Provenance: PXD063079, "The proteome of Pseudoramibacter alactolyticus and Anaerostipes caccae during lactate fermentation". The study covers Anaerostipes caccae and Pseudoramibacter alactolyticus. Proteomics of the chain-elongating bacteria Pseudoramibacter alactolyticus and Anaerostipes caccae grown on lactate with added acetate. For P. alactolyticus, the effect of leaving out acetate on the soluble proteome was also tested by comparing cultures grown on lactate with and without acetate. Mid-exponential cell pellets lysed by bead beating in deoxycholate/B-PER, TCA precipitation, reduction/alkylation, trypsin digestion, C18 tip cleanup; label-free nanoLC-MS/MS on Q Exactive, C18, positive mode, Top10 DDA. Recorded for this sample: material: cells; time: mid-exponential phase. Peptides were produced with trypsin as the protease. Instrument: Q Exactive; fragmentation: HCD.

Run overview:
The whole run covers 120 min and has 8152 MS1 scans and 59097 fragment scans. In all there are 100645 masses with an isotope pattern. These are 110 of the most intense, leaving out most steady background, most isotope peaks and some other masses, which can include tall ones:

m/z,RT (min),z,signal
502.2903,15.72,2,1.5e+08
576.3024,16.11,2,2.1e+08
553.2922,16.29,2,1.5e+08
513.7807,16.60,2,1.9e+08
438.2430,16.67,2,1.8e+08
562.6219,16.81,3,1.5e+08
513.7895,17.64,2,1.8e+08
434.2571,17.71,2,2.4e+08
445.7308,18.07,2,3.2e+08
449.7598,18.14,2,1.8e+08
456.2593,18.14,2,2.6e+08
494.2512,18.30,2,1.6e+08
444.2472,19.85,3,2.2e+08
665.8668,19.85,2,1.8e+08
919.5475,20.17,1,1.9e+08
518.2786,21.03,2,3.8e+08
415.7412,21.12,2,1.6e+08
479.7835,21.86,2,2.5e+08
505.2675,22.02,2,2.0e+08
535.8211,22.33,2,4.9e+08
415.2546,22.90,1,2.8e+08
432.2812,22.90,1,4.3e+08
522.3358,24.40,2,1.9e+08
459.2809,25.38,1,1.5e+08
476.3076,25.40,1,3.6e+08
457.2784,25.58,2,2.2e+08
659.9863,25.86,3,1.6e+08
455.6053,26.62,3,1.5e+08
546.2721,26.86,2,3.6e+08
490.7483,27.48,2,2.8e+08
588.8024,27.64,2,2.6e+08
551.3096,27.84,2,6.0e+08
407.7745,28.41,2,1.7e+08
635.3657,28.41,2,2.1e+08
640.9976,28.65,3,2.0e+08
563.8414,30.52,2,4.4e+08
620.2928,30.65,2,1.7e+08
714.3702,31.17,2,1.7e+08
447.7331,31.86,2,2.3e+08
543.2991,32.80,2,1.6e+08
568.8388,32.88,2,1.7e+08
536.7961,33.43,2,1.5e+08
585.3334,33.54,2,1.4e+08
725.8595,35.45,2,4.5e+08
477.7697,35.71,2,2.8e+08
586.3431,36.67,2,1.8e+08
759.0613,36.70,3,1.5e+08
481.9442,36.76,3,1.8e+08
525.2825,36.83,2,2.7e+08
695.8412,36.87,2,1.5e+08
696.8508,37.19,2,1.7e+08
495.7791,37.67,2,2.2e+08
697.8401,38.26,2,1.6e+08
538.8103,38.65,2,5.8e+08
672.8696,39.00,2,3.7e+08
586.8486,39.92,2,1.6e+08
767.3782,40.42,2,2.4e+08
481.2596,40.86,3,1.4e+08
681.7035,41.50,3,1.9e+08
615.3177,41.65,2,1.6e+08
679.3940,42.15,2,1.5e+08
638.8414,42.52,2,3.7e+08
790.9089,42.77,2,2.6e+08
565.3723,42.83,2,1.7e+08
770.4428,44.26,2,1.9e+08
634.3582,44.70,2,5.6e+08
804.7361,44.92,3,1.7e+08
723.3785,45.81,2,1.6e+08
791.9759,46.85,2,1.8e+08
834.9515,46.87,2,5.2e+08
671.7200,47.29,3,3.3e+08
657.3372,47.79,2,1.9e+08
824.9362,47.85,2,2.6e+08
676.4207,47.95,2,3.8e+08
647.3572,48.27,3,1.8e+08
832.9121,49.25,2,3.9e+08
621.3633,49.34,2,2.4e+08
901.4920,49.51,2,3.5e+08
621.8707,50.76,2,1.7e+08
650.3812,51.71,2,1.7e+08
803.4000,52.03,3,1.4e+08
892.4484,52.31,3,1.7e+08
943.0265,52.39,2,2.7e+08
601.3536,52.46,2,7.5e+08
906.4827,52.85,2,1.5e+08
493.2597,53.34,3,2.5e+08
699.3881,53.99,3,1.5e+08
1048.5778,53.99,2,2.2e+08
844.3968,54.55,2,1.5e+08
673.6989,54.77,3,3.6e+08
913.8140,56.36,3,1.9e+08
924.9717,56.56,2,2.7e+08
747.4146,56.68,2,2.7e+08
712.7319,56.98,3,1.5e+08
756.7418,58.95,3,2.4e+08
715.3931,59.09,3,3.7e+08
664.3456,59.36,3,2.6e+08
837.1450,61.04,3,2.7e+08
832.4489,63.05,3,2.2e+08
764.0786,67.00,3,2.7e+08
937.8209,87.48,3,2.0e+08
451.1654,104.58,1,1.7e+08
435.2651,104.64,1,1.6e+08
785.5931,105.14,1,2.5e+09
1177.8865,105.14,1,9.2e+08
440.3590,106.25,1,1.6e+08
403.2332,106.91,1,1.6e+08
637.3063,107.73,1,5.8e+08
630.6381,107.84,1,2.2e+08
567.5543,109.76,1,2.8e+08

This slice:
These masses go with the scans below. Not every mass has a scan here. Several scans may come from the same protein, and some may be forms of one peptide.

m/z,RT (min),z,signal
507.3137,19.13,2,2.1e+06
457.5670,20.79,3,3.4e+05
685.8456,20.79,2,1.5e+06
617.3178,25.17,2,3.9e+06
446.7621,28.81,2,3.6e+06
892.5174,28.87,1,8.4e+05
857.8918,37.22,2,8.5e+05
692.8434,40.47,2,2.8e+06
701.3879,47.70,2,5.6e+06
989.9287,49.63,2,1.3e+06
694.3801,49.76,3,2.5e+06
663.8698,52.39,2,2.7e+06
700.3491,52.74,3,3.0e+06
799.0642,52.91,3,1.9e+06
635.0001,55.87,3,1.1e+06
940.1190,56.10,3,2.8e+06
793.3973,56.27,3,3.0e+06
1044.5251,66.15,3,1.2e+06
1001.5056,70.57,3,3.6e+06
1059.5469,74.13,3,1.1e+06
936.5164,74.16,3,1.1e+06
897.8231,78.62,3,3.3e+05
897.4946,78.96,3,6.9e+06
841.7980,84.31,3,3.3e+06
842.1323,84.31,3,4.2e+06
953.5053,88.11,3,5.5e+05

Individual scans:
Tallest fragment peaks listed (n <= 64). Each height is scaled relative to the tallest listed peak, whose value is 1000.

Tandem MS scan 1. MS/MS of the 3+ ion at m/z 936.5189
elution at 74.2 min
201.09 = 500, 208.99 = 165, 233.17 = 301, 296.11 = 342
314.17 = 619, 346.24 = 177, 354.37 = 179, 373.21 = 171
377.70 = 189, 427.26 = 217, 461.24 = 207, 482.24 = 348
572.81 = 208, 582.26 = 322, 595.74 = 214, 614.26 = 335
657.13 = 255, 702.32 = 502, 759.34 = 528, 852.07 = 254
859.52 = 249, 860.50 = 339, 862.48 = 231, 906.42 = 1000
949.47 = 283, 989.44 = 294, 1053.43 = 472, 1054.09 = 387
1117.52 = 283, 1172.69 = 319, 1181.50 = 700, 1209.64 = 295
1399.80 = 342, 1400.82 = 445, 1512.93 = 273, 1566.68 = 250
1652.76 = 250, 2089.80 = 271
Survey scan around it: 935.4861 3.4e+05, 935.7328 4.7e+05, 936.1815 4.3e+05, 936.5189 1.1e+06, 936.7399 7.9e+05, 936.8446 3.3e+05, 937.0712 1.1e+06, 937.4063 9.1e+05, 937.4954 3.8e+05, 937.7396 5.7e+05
Sequences that fit:
1) AEILFEQYAQTINIEALATLDIAKK with an M+1 precursor (0.85)
From: Glutamate--ammonia ligase, catalytic domain protein (glnA, B0MIV8, Anaerostipes caccae)
Fragment matches:
201.09	b2
314.17	b3
346.24	y3
427.26	b4
859.52	y8
1172.69	y11
1399.80	y13
1400.82	y13+i
1512.93	y14

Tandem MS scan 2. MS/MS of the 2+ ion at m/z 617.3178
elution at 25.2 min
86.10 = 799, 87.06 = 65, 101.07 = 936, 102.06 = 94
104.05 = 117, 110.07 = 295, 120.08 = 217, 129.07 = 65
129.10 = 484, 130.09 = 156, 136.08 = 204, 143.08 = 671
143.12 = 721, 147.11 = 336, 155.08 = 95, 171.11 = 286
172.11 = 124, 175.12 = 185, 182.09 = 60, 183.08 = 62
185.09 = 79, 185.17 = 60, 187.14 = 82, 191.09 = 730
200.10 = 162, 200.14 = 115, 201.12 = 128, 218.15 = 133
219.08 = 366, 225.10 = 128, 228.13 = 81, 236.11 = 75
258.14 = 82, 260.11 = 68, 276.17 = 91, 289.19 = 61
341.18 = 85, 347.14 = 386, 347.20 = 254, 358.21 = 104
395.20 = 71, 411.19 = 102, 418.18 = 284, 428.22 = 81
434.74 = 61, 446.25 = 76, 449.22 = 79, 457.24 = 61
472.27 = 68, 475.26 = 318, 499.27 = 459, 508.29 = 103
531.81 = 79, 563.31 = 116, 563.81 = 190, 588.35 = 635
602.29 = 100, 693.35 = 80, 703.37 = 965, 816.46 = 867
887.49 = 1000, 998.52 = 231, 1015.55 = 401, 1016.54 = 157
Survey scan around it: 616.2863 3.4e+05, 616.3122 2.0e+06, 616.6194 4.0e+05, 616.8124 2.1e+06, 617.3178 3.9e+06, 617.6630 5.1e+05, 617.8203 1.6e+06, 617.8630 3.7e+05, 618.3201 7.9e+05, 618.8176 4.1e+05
Sequences that fit:
1) SMQALDIQATR (0.99)
From: Glutamate--ammonia ligase, catalytic domain protein (glnA, B0MIV8, Anaerostipes caccae)
Fragment matches:
86.10	imm. L/I
101.07	imm. Q
104.05	imm. M
172.11	int. QA-28
175.12	y1
191.09	a2
200.10	int. QA
219.08	b2
260.11	int. MQ
276.17	y2
347.14	b3
347.20	y3
418.18	b4
428.22	int. QALD
475.26	y4
499.27	y9-18^2
588.35	y5
703.37	y6
816.46	y7
887.49	y8
998.52	y9-17
1015.55	y9

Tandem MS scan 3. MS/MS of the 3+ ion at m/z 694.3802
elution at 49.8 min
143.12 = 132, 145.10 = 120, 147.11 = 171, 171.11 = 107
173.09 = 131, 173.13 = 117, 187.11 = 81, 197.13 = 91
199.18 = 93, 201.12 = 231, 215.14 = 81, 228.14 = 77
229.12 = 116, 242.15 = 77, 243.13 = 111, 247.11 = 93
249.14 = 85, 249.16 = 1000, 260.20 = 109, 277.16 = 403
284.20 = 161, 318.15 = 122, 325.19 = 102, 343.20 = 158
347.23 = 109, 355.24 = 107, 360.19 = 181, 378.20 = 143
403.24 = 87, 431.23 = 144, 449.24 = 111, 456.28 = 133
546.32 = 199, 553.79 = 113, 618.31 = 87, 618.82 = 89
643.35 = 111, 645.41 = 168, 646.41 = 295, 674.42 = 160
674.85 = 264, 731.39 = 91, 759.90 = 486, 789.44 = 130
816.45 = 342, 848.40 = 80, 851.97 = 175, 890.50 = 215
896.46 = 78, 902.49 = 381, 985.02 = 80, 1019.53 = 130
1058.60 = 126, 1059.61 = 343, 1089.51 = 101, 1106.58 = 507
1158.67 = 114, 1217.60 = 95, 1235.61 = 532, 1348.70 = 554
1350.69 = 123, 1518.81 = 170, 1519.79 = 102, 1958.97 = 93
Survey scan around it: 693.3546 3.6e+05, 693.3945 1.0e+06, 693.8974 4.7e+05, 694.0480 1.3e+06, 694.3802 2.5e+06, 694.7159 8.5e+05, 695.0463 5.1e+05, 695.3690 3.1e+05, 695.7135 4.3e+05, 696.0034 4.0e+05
Sequences that fit:
1) LYTAIGILESETDKAQSIK with an M+1 precursor (0.99)
From: Glutamate--ammonia ligase, catalytic domain protein (glnA, B0MIV8, Anaerostipes caccae)
Fragment matches:
143.12	int. IG-28
145.10	int. TA-28
147.11	y1
171.11	int. IG
173.09	int. TA
173.13	int. SI-28
201.12	int. SI
215.14	int. LE-28
242.15	int. AIG
243.13	int. LE
249.16	a2
260.20	y2
277.16	b2
284.20	int. IGI
343.20	int. TAIG
347.23	y3
355.24	int. AIGI
360.19	b3-18
378.20	b3
431.23	b4-18
449.24	b4
546.32	y5
553.79	y10^2
618.31	y11^2
618.82	y11^2+i
674.42	y6
674.85	y12^2
731.39	y13^2
759.90	y14^2
789.44	y7
816.45	y15^2
851.97	y16^2
890.50	y8
902.49	y17^2
1019.53	y9
1106.58	y10
1217.60	y11-18
1235.61	y11
1348.70	y12
1518.81	y14

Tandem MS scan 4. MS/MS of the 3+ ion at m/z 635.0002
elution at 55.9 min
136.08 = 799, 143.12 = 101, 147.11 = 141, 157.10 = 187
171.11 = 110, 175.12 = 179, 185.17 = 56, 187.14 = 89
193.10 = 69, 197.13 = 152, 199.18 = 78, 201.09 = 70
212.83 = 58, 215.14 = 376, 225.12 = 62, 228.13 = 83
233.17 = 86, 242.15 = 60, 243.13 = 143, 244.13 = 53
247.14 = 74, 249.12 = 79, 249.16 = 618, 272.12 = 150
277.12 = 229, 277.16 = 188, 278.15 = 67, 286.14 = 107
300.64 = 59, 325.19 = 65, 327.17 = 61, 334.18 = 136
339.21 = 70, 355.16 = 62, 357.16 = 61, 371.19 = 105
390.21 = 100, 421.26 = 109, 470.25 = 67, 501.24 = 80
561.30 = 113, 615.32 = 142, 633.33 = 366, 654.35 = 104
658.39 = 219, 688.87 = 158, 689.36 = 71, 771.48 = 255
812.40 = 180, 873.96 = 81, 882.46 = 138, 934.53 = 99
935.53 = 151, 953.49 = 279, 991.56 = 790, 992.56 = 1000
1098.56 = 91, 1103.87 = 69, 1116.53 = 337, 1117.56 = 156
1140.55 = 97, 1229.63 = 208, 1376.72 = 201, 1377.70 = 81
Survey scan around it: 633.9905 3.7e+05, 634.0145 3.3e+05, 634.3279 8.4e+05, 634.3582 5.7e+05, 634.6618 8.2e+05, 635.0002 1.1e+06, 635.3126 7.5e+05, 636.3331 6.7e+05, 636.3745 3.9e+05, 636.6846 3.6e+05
Sequences that fit:
1) GVEAAVFLYALDKDTYK (0.99)
From: DHHA1 domain protein (ANACAC_01465, B0MD22, Anaerostipes caccae)
Fragment matches:
136.08	imm. Y
147.11	y1
157.10	b2
242.15	int. AAV
272.12	int. EAA
286.14	b3
371.19	int. VEAA
615.32	y10^2
654.35	y5
688.87	y11^2
873.96	y15^2
882.46	y7
953.49	y8
1098.56	y9-18
1229.63	y10
1376.72	y11

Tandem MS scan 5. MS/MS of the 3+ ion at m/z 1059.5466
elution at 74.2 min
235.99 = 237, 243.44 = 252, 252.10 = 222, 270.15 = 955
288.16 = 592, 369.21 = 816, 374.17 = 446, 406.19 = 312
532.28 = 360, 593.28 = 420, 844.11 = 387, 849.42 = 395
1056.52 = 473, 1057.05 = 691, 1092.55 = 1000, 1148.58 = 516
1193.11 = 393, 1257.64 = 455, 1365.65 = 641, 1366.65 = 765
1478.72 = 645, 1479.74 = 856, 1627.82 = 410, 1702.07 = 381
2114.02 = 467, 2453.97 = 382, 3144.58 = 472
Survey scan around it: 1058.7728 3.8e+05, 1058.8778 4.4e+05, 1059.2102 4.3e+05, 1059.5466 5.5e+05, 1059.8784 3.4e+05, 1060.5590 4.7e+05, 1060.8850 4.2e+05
Sequences that fit:
1) SVTVYLESIAPEFLFLSGADSVKQETESK with an M+2 precursor (0.90)
From: DHHA1 domain protein (ANACAC_01465, B0MD22, Anaerostipes caccae)
Fragment matches:
270.15	b3-18
288.16	b3
369.21	b4-18
374.17	int. PEF
406.19	int. YLE
532.28	b5-18
593.28	y5
849.42	y7
1056.52	y19^2
1148.58	y21^2
1365.65	y13
1366.65	y13+i
1478.72	y14

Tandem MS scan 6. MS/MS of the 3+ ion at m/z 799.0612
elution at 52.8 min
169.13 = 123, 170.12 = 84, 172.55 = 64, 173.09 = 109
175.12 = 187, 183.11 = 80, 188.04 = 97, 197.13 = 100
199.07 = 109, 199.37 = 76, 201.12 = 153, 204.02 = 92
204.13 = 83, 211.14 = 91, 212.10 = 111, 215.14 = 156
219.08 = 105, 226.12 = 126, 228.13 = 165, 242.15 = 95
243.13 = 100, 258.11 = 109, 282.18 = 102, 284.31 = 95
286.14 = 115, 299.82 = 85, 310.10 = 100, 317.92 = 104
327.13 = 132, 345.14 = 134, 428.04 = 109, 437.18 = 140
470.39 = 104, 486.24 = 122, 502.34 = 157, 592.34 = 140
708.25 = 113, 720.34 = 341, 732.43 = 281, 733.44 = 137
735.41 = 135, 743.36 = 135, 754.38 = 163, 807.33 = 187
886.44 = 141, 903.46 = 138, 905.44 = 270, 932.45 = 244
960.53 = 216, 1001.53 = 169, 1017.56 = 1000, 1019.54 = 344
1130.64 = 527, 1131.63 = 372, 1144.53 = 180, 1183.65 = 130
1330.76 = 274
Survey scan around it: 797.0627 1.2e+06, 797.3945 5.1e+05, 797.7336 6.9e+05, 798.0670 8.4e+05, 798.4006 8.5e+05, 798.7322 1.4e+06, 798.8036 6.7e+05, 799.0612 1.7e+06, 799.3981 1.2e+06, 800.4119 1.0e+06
Sequences that fit:
1) ATGM[+15.9949]DTDVQESLLGDITENLKK with an M+1 precursor (0.80)
2) ATGM[+15.9949]DTDVQ[+0.9840]ESLLGDITENLKK (0.10)
From: Glutamate--ammonia ligase, catalytic domain protein (glnA, B0MIV8, Anaerostipes caccae)
Fragment matches for the first candidate:
173.09	b2
212.10	b3-18
327.13	int. QES-18
345.14	int. QES
502.34	y4
708.25	b7
732.43	y6
807.33	b8
1017.56	y9
1130.64	y10
1330.76	y12

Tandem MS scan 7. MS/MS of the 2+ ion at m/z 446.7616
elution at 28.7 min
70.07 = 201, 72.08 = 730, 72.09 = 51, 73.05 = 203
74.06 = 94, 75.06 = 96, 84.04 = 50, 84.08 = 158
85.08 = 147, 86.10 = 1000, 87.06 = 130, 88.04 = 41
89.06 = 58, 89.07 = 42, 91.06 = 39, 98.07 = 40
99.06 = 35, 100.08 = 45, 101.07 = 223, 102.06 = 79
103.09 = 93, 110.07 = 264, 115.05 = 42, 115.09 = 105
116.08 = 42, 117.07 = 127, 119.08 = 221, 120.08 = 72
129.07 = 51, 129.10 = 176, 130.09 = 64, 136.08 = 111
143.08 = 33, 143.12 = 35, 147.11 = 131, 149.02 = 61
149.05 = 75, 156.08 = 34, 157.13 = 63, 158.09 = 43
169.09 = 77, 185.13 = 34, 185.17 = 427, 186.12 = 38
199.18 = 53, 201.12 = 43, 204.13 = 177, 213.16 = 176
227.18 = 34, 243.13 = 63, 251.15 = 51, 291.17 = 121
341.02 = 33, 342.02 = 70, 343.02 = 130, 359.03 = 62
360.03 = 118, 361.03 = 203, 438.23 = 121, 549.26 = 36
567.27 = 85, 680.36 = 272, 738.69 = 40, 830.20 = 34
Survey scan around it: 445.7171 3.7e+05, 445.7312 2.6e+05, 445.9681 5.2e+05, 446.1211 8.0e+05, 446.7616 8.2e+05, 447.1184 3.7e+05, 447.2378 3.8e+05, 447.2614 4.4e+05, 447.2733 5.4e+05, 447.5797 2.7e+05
Sequences that fit:
1) VLLEFSGK (0.99)
From: Glutamate--ammonia ligase, catalytic domain protein (glnA, B0MIV8, Anaerostipes caccae)
Fragment matches:
72.08	imm. V
84.04	imm. E-18
84.08	imm. K-17
86.10	imm. L/I
102.06	imm. E
120.08	imm. F
129.10	y1-18
130.09	y1-17
147.11	y1
185.17	a2
186.12	y2-18
199.18	int. LL-28
204.13	y2
213.16	b2
227.18	int. LL
243.13	int. LE
291.17	y3
438.23	y4
549.26	y5-18
567.27	y5
680.36	y6

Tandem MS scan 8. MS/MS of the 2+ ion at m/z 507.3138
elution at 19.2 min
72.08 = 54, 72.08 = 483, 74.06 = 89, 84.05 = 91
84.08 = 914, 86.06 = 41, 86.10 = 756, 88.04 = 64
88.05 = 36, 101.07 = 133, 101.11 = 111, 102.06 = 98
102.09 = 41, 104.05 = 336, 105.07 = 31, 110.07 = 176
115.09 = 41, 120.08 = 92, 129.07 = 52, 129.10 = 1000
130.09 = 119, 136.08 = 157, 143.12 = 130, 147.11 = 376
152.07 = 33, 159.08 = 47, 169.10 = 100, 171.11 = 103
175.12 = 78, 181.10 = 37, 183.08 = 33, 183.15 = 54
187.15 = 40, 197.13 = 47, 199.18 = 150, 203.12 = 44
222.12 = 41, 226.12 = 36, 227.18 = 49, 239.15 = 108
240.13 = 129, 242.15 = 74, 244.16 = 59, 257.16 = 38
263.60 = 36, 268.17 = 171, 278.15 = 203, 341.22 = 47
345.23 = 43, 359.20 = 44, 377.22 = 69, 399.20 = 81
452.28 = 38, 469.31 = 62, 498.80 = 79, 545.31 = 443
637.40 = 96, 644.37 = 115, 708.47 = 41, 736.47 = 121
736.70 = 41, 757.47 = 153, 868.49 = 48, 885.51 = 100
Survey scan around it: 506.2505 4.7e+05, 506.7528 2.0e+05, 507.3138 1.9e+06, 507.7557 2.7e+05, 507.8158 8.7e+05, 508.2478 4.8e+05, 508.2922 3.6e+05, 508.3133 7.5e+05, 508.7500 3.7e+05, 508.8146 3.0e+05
Sequences that fit:
1) KQIVPAVMK (0.99)
From: Glutamate--ammonia ligase, catalytic domain protein (glnA, B0MIV8, Anaerostipes caccae)
Fragment matches:
72.08	imm. V
84.05	imm. Q-17
84.08	imm. K-17
86.10	imm. L/I
101.07	imm. Q
101.11	a1
104.05	imm. M
129.10	y1-18
130.09	y1-17
143.12	int. AV-28
147.11	y1
169.10	int. PA
171.11	int. AV
197.13	int. VP
239.15	b2-18
240.13	b2-17
242.15	int. QI
257.16	b2
268.17	int. VPA
278.15	y2
341.22	int. QIV
377.22	y3
399.20	int. PAVM
452.28	b4-17
469.31	b4
498.80	precursor-17^2
545.31	y5
637.40	b6
644.37	y6
736.47	b7
757.47	y7
868.49	y8-17
885.51	y8

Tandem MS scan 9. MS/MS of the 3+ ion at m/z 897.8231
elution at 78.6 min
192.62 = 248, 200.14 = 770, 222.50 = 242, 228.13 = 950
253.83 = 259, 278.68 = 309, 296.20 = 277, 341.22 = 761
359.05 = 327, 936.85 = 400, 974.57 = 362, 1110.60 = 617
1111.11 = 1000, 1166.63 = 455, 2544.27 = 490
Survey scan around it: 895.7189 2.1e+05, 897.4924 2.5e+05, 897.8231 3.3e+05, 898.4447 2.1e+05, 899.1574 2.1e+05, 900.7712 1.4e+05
Sequences that fit:
1) NLLEPGDTPHDN[+0.9840]QQFLLILSAIIK with an M+1 precursor (0.25)
2) NLLEPGDTPHDNQQFLLILSAIIK with an M+2 precursor (0.15)
3) NLLEPGDTPHDNQQ[+0.9840]FLLILSAIIK with an M+1 precursor (0.10)
4) NLLEPGDTPHDNQ[+0.9840]QFLLILSAIIK with an M+1 precursor (0.05)
From: Glutamate--ammonia ligase, catalytic domain protein (glnA, B0MIV8, Anaerostipes caccae), if the peptide is right
Fragment matches for the first candidate:
200.14	a2
228.13	b2
341.22	b3
1111.11	y20^2
1166.63	y21-18^2

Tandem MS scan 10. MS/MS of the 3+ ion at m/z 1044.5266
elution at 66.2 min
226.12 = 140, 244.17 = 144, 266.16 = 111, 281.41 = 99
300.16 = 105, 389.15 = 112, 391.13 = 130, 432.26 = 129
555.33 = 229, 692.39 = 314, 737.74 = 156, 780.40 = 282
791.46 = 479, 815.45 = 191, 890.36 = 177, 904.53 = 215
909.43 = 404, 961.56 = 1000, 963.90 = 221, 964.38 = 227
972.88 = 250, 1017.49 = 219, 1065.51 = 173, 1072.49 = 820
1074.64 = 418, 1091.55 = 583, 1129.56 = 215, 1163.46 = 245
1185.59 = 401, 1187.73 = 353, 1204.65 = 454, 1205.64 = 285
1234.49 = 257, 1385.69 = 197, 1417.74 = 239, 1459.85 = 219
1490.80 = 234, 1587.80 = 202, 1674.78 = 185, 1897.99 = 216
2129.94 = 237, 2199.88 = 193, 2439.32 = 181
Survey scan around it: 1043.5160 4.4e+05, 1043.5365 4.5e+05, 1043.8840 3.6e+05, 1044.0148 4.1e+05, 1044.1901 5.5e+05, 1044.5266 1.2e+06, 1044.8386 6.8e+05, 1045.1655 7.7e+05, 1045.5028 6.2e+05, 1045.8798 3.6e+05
Sequences that fit:
1) GIGQEYILKPQASATC[+57.0215]EVLYELFETDR with an M+1 precursor (0.55)
From: DHHA1 domain protein (ANACAC_01465, B0MD22, Anaerostipes caccae), if the peptide is right
Fragment matches:
780.40	y6
909.43	y7
1072.49	y8
1185.59	y9
1674.78	y13

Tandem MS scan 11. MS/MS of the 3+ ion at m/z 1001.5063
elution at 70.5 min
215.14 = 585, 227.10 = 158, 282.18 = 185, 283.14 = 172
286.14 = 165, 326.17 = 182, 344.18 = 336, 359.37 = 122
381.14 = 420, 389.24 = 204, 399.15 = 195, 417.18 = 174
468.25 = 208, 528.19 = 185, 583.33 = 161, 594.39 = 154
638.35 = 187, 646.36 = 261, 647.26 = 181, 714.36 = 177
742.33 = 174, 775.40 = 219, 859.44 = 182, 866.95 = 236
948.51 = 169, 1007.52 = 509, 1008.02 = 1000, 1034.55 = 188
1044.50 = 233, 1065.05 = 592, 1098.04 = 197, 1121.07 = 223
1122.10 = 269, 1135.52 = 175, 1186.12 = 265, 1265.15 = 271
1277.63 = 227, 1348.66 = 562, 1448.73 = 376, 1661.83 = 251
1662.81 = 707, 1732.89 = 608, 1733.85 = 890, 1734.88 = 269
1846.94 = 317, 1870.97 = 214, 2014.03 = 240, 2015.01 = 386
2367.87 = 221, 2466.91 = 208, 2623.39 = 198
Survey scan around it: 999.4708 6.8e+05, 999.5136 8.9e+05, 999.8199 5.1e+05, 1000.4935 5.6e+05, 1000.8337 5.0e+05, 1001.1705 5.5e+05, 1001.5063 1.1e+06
Sequences that fit:
1) TIEEGTELNPAIADVVANEMKEWALEK with an M+2 precursor (0.60)
2) TIEEGTELN[+0.9840]PAIADVVANEMKEWALEK with an M+1 precursor (0.25)
From: Glutamate--ammonia ligase, catalytic domain protein (glnA, B0MIV8, Anaerostipes caccae)
Fragment matches for the first candidate:
215.14	b2
282.18	int. PAI
283.14	int. NPA
286.14	int. ADV
326.17	b3-18
344.18	b3
389.24	y3
468.25	int. PAIAD
646.36	y5
742.33	b7-18
775.40	y6
1007.52	y18^2
1008.02	y18^2+i
1034.55	y8
1121.07	y20^2
1277.63	y10
1348.66	y11
1661.83	y14
1732.89	y15
2014.03	y18

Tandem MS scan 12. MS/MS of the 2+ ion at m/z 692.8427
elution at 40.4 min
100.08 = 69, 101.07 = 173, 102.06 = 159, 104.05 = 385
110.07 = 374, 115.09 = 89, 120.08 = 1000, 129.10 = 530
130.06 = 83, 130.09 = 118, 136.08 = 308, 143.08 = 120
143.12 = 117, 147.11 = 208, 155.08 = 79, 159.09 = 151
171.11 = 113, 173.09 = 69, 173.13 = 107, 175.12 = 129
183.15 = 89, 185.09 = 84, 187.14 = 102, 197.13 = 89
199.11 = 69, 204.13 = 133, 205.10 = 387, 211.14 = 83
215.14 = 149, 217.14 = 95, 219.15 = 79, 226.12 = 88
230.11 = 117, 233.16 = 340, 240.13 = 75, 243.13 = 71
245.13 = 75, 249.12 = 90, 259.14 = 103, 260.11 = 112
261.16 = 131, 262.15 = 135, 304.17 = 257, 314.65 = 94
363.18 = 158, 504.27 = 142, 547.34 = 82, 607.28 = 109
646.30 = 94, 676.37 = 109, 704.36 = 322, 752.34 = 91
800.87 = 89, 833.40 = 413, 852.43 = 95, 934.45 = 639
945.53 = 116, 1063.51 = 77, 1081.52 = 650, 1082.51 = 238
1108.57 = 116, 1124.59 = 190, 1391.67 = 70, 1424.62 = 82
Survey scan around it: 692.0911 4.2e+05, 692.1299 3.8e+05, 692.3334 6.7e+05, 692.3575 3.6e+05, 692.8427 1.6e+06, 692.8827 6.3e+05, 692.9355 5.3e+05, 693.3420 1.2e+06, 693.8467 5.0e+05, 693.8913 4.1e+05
Sequences that fit:
1) FGVFTEAELESR (0.99)
From: Glutamate--ammonia ligase, catalytic domain protein (glnA, B0MIV8, Anaerostipes caccae)
Fragment matches:
102.06	imm. E
120.08	imm. F
175.12	y1
205.10	b2
245.13	y2-17
262.15	y2
304.17	b3
504.27	y4
704.36	y6
833.40	y7
934.45	y8
1063.51	y9-18
1081.52	y9

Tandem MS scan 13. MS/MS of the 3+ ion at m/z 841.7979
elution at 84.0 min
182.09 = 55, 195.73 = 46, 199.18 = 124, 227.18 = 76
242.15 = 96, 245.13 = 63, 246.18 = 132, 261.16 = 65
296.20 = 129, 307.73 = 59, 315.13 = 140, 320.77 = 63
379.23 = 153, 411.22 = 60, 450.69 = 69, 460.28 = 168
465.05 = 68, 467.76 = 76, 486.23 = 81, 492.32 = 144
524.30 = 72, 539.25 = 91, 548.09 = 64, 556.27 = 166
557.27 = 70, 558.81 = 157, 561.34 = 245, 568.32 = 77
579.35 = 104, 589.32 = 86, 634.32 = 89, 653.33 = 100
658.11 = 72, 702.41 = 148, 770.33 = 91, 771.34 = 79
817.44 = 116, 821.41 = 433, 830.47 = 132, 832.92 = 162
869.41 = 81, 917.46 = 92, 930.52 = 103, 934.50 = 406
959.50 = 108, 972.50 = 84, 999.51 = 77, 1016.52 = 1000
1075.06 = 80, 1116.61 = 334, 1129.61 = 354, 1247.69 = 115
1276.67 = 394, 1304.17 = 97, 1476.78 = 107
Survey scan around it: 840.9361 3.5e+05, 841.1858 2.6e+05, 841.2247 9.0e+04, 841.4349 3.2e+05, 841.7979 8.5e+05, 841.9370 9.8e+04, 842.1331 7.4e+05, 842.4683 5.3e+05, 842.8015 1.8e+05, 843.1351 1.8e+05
Sequences that fit:
1) LGANEAPPAIISIFLGEQLEDVVK (0.99)
From: Glutamate--ammonia ligase, catalytic domain protein (glnA, B0MIV8, Anaerostipes caccae)
Fragment matches:
199.18	int. II-28
227.18	int. II
242.15	b3
246.18	y2
261.16	int. IF
315.13	int. ANE
379.23	int. PPAI
460.28	y4
492.32	int. PPAII
539.25	b6-17
556.27	b6
579.35	int. PPAIIS
589.32	y5
653.33	b7
702.41	y6
821.41	b9
830.47	y7
917.46	b10-17
934.50	b10
959.50	y8
999.51	y9-17
1016.52	y9
1116.61	b12-18
1129.61	y10
1247.69	b13
1276.67	y11
1476.78	y13

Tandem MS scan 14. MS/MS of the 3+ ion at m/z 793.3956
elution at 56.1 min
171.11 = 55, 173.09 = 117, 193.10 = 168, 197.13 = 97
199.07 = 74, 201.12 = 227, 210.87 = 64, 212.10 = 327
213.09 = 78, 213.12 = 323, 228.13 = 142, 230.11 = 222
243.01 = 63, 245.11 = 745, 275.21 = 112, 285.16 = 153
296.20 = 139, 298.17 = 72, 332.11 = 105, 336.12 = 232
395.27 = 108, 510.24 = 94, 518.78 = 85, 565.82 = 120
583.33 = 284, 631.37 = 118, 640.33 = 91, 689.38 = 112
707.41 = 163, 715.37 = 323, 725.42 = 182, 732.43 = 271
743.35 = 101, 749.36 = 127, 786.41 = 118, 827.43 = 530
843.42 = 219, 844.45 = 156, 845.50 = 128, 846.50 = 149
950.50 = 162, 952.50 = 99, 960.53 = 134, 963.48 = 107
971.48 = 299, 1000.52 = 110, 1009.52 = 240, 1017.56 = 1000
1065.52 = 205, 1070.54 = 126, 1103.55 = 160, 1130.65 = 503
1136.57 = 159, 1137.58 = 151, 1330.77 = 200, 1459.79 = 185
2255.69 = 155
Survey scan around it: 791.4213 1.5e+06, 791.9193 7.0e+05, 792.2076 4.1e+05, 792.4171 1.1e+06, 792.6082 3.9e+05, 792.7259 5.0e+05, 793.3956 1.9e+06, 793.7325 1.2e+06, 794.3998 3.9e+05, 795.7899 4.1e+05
Sequences that fit:
1) ATGMDTDVQESLLGDITENLKK (0.99)
From: Glutamate--ammonia ligase, catalytic domain protein (glnA, B0MIV8, Anaerostipes caccae)
Fragment matches:
173.09	b2
212.10	b3-18
230.11	b3
275.21	y2
332.11	int. DTD
565.82	y10^2
631.37	y5
732.43	y6
845.50	y7
960.53	y8
1000.52	y9-17
1009.52	y18^2
1017.56	y9
1103.55	y20^2
1130.65	y10
1330.77	y12
1459.79	y13

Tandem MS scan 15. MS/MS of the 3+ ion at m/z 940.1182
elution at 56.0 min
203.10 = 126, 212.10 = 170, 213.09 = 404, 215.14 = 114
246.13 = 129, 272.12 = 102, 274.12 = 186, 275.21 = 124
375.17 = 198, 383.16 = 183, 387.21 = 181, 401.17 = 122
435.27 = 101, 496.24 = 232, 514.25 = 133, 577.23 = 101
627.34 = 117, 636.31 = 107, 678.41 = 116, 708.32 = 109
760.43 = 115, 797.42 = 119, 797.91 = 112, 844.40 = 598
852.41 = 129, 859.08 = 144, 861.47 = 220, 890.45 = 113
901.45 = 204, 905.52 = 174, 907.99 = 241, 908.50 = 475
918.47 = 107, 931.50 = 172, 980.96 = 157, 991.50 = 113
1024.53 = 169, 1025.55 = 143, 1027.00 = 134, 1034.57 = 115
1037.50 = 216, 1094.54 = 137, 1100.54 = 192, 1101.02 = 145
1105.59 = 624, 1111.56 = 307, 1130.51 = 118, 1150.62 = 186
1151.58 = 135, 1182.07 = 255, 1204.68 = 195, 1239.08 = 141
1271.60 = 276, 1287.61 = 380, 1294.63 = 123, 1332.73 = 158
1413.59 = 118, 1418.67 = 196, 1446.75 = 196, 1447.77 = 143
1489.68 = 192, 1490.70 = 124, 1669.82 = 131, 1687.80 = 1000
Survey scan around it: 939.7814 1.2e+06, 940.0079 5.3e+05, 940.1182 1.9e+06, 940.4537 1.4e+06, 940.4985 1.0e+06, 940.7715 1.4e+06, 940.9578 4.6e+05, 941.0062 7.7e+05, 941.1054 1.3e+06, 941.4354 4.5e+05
Sequences that fit:
1) ETPDSTILC[+57.0215]IPTAFC[+57.0215]SYTGEALDKK with an M+1 precursor (0.90)
From: Glutamate--ammonia ligase, catalytic domain protein (glnA, B0MIV8, Anaerostipes caccae)
Fragment matches:
203.10	a2
213.09	b2-18
275.21	y2
387.21	int. ILC[+57.0215]
401.17	int. TPDS
514.25	int. PDSTI
627.34	int. PDSTIL
636.31	y11^2
760.43	y7
844.40	y15^2
861.47	y8
980.96	y17^2
1024.53	y9
1037.50	y18^2
1094.54	y10-17
1111.56	y10
1271.60	y11
1418.67	y12
1489.68	y13
1669.82	y15-18
1687.80	y15

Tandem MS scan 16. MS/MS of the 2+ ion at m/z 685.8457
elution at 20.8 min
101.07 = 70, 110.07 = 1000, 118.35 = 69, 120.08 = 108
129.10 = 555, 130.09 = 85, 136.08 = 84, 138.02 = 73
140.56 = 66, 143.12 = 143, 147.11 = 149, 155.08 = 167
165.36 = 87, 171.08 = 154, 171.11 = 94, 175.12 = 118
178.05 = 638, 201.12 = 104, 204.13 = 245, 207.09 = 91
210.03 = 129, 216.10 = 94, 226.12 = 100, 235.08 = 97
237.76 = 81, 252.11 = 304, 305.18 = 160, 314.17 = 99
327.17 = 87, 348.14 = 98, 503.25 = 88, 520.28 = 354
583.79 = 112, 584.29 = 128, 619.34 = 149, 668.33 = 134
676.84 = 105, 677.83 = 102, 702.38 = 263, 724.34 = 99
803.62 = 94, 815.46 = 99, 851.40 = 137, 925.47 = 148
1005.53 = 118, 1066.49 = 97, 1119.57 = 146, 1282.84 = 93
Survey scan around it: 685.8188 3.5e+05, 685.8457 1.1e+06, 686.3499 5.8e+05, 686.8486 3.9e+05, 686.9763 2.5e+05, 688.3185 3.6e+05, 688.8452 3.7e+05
Sequences that fit:
1) HNNWSIVTNTGK (0.99)
From: Glutamate--ammonia ligase, catalytic domain protein (glnA, B0MIV8, Anaerostipes caccae)
Fragment matches:
110.07	imm. H
129.10	y1-18
130.09	y1-17
147.11	y1
201.12	int. SI
204.13	y2
216.10	int. TN
235.08	b2-17
252.11	b2
305.18	y3
348.14	b3-18
503.25	y5-17
520.28	y5
619.34	y6
676.84	precursor-18^2
851.40	b7
1005.53	y9
1066.49	b9
1119.57	y10

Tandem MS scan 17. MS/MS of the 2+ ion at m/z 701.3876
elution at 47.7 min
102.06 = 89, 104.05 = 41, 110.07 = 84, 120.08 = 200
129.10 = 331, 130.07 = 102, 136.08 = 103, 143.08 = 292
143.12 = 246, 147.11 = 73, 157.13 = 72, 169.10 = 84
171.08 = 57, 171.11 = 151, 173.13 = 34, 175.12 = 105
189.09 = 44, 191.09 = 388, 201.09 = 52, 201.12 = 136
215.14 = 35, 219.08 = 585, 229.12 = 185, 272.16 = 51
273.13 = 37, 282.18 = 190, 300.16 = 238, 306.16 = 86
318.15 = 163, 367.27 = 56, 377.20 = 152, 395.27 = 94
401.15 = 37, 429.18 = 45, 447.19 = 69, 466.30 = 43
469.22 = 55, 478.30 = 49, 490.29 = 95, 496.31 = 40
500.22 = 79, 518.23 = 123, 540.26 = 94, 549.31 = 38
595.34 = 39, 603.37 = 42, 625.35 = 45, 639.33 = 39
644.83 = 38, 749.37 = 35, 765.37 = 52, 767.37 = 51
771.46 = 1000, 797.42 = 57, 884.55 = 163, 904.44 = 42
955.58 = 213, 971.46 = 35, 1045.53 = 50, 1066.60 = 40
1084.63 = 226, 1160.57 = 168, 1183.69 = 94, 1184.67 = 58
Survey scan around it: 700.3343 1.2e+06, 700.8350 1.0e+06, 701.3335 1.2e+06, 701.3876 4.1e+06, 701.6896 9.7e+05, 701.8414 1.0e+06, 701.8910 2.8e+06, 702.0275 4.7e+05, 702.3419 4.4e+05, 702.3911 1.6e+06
Sequences that fit:
1) SMVEAIPALITEK (0.99)
From: Glutamate--ammonia ligase, catalytic domain protein (glnA, B0MIV8, Anaerostipes caccae)
Fragment matches:
102.06	imm. E
104.05	imm. M
129.10	y1-18
147.11	y1
169.10	int. PA
191.09	a2
201.09	int. EA
201.12	int. VE-28
215.14	int. IT
219.08	b2
229.12	int. VE
282.18	int. AIP
300.16	int. VEA
318.15	b3
377.20	y3
395.27	int. IPAL
429.18	b4-18
447.19	b4
496.31	int. PALIT
500.22	b5-18
518.23	b5
603.37	y5
625.35	int. PALITE
771.46	y7
884.55	y8
955.58	y9
1084.63	y10
1183.69	y11

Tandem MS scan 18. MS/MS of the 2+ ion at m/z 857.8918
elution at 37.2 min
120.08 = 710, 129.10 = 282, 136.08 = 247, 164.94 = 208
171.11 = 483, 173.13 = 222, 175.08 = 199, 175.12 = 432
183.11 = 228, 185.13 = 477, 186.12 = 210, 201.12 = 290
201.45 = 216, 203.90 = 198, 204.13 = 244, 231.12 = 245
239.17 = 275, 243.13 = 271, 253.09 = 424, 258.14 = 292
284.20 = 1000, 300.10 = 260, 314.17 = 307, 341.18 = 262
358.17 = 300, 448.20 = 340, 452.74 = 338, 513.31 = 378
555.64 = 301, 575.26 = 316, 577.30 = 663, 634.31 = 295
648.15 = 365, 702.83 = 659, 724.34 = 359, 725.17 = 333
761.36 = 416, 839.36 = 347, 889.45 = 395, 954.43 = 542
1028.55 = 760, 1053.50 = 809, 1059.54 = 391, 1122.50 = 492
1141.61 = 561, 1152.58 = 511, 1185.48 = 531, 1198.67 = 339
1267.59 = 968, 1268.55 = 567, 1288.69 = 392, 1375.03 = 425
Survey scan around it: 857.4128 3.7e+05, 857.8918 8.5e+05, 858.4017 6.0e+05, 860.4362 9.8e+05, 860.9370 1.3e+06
Sequences that fit:
1) FYHDVVFGC[+57.0215]MNAVR (0.90)
From: Glutamate--ammonia ligase, catalytic domain protein (glnA, B0MIV8, Anaerostipes caccae)
Fragment matches:
120.08	imm. F
136.08	imm. Y
175.12	y1
314.17	int. DVV
448.20	b3
702.83	y12^2
761.36	b6
954.43	y8
1053.50	y9
1152.58	y10
1267.59	y11

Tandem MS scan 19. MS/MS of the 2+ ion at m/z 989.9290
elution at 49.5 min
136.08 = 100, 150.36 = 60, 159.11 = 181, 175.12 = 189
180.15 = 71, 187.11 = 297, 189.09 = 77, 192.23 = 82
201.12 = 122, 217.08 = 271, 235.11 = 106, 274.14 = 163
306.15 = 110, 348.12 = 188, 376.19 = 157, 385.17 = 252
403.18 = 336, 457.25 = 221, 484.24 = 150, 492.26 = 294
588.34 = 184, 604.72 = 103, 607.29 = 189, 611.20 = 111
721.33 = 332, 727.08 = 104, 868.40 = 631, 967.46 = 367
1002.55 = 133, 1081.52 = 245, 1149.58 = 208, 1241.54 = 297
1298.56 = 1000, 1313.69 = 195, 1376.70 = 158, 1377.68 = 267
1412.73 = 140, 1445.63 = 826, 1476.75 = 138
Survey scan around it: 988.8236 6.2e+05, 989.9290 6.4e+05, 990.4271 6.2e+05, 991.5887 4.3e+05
Sequences that fit:
1) SVSEMFGC[+57.0215]NVFNDSVMR (0.99)
From: Glutamate--ammonia ligase, catalytic domain protein (glnA, B0MIV8, Anaerostipes caccae)
Fragment matches:
159.11	a2
175.12	y1
187.11	b2
189.09	int. SE-28
217.08	int. SE
274.14	b3
348.12	int. SEM
385.17	b4-18
403.18	b4
484.24	y8^2
492.26	y4
607.29	y5
721.33	y6
868.40	y7
967.46	y8
1081.52	y9
1241.54	y10
1298.56	y11
1445.63	y12

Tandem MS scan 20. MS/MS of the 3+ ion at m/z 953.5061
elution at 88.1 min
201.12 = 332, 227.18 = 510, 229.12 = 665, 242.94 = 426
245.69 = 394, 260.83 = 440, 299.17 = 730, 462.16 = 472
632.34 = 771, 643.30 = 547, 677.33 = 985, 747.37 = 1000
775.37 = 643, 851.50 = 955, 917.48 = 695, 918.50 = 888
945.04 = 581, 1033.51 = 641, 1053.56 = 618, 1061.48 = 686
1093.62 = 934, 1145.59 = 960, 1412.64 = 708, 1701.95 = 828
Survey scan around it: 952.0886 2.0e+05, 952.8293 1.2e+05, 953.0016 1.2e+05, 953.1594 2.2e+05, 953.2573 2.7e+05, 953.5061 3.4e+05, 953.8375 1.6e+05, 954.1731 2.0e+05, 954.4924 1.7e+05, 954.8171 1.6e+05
Sequences that fit: unknown

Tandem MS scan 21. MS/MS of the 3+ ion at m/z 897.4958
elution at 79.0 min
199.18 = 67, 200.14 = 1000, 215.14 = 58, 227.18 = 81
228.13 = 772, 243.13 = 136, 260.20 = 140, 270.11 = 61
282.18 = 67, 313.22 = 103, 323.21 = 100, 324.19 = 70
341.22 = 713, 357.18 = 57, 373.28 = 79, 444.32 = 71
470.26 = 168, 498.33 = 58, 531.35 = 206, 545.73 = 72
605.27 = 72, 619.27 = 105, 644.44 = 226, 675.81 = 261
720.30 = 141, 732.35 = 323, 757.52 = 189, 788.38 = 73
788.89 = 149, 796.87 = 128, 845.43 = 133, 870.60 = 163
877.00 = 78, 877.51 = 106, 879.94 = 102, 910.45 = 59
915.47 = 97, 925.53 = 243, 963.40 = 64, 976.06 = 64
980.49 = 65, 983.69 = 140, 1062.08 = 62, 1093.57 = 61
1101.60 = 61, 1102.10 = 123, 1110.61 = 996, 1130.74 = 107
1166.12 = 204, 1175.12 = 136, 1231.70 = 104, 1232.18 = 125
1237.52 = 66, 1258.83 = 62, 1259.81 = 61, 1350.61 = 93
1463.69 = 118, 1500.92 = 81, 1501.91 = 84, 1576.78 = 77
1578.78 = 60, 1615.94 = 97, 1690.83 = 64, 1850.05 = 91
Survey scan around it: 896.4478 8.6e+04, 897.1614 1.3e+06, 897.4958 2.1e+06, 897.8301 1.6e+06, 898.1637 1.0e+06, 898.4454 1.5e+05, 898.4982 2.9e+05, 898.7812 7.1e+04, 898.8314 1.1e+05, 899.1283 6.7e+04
Sequences that fit:
1) NLLEPGDTPHDNQQFLLILSAIIK with an M+1 precursor (0.99)
From: Glutamate--ammonia ligase, catalytic domain protein (glnA, B0MIV8, Anaerostipes caccae)
Fragment matches:
199.18	int. LL-28
200.14	a2
215.14	int. LE-28
227.18	int. LL
228.13	b2
243.13	int. LE
260.20	y2
270.11	int. PGD
313.22	a3
323.21	b3-18
324.19	b3-17
341.22	b3
373.28	y3
444.32	y4
470.26	b4
531.35	y5
605.27	int. PGDTPH
644.44	y6
757.52	y7
870.60	y8
877.00	y15^2
877.51	y15^2+i
925.53	y16^2
976.06	y17^2
983.69	y9
1062.08	y19^2
1101.60	y20-18^2
1102.10	y20-17^2
1110.61	y20^2
1130.74	y10
1166.12	y21-18^2
1175.12	y21^2
1258.83	y11
1500.92	y13
1501.91	y13+i
1615.94	y14
1850.05	y16

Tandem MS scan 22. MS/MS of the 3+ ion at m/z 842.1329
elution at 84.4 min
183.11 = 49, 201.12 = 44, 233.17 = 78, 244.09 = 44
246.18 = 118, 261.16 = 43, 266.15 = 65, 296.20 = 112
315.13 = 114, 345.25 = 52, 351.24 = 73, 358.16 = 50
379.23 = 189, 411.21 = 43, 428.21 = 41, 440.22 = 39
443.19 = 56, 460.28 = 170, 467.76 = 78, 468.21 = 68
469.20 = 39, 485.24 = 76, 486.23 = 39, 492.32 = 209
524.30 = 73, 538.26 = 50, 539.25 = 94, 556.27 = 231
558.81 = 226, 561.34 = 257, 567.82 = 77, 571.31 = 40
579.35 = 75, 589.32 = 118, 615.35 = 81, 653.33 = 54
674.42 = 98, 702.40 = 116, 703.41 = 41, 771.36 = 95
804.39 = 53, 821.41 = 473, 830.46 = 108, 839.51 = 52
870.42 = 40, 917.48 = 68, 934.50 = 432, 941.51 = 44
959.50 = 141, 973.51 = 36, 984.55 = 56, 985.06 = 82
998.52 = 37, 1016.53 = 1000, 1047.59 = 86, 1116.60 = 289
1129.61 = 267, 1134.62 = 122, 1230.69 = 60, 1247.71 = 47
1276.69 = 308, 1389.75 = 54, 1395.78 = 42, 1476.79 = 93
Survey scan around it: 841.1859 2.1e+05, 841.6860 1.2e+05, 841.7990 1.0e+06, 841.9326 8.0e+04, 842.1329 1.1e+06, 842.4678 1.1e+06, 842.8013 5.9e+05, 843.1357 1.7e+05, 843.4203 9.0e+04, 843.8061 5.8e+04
Sequences that fit:
1) LGANEAPPAIISIFLGEQLEDVVK with an M+1 precursor (0.99)
From: Glutamate--ammonia ligase, catalytic domain protein (glnA, B0MIV8, Anaerostipes caccae)
Fragment matches:
183.11	int. IS-18
201.12	int. IS
233.17	int. IF-28
244.09	int. NE
246.18	y2
261.16	int. IF
266.15	int. APP
315.13	int. ANE
345.25	y3
358.16	int. LED
379.23	int. PPAI
428.21	int. LGEQ
460.28	y4
468.21	b5-17
485.24	b5
492.32	int. PPAII
538.26	b6-18
539.25	b6-17
556.27	b6
571.31	y5-18
589.32	y5
653.33	b7
702.40	y6
804.39	b9-17
821.41	b9
830.46	y7
917.48	b10-17
934.50	b10
941.51	y8-18
959.50	y8
984.55	y18^2
998.52	y9-18
1016.53	y9
1047.59	b11
1116.60	b12-18
1129.61	y10
1134.62	b12
1230.69	b13-17
1247.71	b13
1276.69	y11
1389.75	y12
1476.79	y13

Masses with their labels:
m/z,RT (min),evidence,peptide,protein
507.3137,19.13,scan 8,KQIVPAVMK,glnA
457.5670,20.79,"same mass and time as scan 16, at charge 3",HNNWSIVTNTGK,glnA
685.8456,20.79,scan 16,HNNWSIVTNTGK,glnA
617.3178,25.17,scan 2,SMQALDIQATR,glnA
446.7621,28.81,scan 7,VLLEFSGK,glnA
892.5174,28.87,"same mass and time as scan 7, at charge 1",VLLEFSGK,glnA
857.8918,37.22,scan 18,FYHDVVFGC[+57.0215]MNAVR,glnA
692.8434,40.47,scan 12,FGVFTEAELESR,glnA
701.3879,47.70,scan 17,SMVEAIPALITEK,glnA
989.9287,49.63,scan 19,SVSEMFGC[+57.0215]NVFNDSVMR,glnA
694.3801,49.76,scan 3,LYTAIGILESETDKAQSIK with an M+1 precursor,glnA
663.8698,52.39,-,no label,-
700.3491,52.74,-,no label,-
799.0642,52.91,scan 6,ATGM[+15.9949]DTDVQESLLGDITENLKK with an M+1 precursor (uncertain),glnA
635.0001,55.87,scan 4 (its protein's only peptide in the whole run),GVEAAVFLYALDKDTYK,DHHA1 domain protein (B0MD22) (rests on one peptide)
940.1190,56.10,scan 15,ETPDSTILC[+57.0215]IPTAFC[+57.0215]SYTGEALDKK with an M+1 precursor,glnA
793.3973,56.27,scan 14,ATGMDTDVQESLLGDITENLKK,glnA
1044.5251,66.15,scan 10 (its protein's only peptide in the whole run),GIGQEYILKPQASATC[+57.0215]EVLYELFETDR with an M+1 precursor (uncertain),"DHHA1 domain protein (B0MD22), if the peptide is right (rests on one peptide)"
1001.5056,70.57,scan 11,TIEEGTELNPAIADVVANEMKEWALEK with an M+2 precursor (uncertain),glnA
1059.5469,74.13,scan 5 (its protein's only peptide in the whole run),SVTVYLESIAPEFLFLSGADSVKQETESK with an M+2 precursor,DHHA1 domain protein (B0MD22) (rests on one peptide)
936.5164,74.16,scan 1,AEILFEQYAQTINIEALATLDIAKK with an M+1 precursor,glnA
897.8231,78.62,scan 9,NLLEPGDTPHDN[+0.9840]QQFLLILSAIIK with an M+1 precursor (only a guess),"glnA, if the peptide is right"
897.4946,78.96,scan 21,NLLEPGDTPHDNQQFLLILSAIIK with an M+1 precursor,glnA
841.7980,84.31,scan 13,LGANEAPPAIISIFLGEQLEDVVK,glnA
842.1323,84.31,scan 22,LGANEAPPAIISIFLGEQLEDVVK with an M+1 precursor,glnA
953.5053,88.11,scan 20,no label,-

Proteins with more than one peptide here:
- Scans 1, 2, 3, 6, 7, 8, 11, 12, 13, 14, 15, 16, 17, 18, 19, 21 and 22: 15 peptides of Glutamate--ammonia ligase, catalytic domain protein (glnA, B0MIV8, Anaerostipes caccae). These scans cover residues 6-22, 36-62, 94-101, 140-164, 170-180, 327-362, 384-407, 540-552, 560-604, 618-658 and 666-679 of its 706 residues. Scan 9 may belong here too.
- Scans 4 and 5: 2 peptides of DHHA1 domain protein (ANACAC_01465, B0MD22, Anaerostipes caccae). These scans cover residues 45-73 and 248-264 of its 314 residues. Scan 10 may belong here too.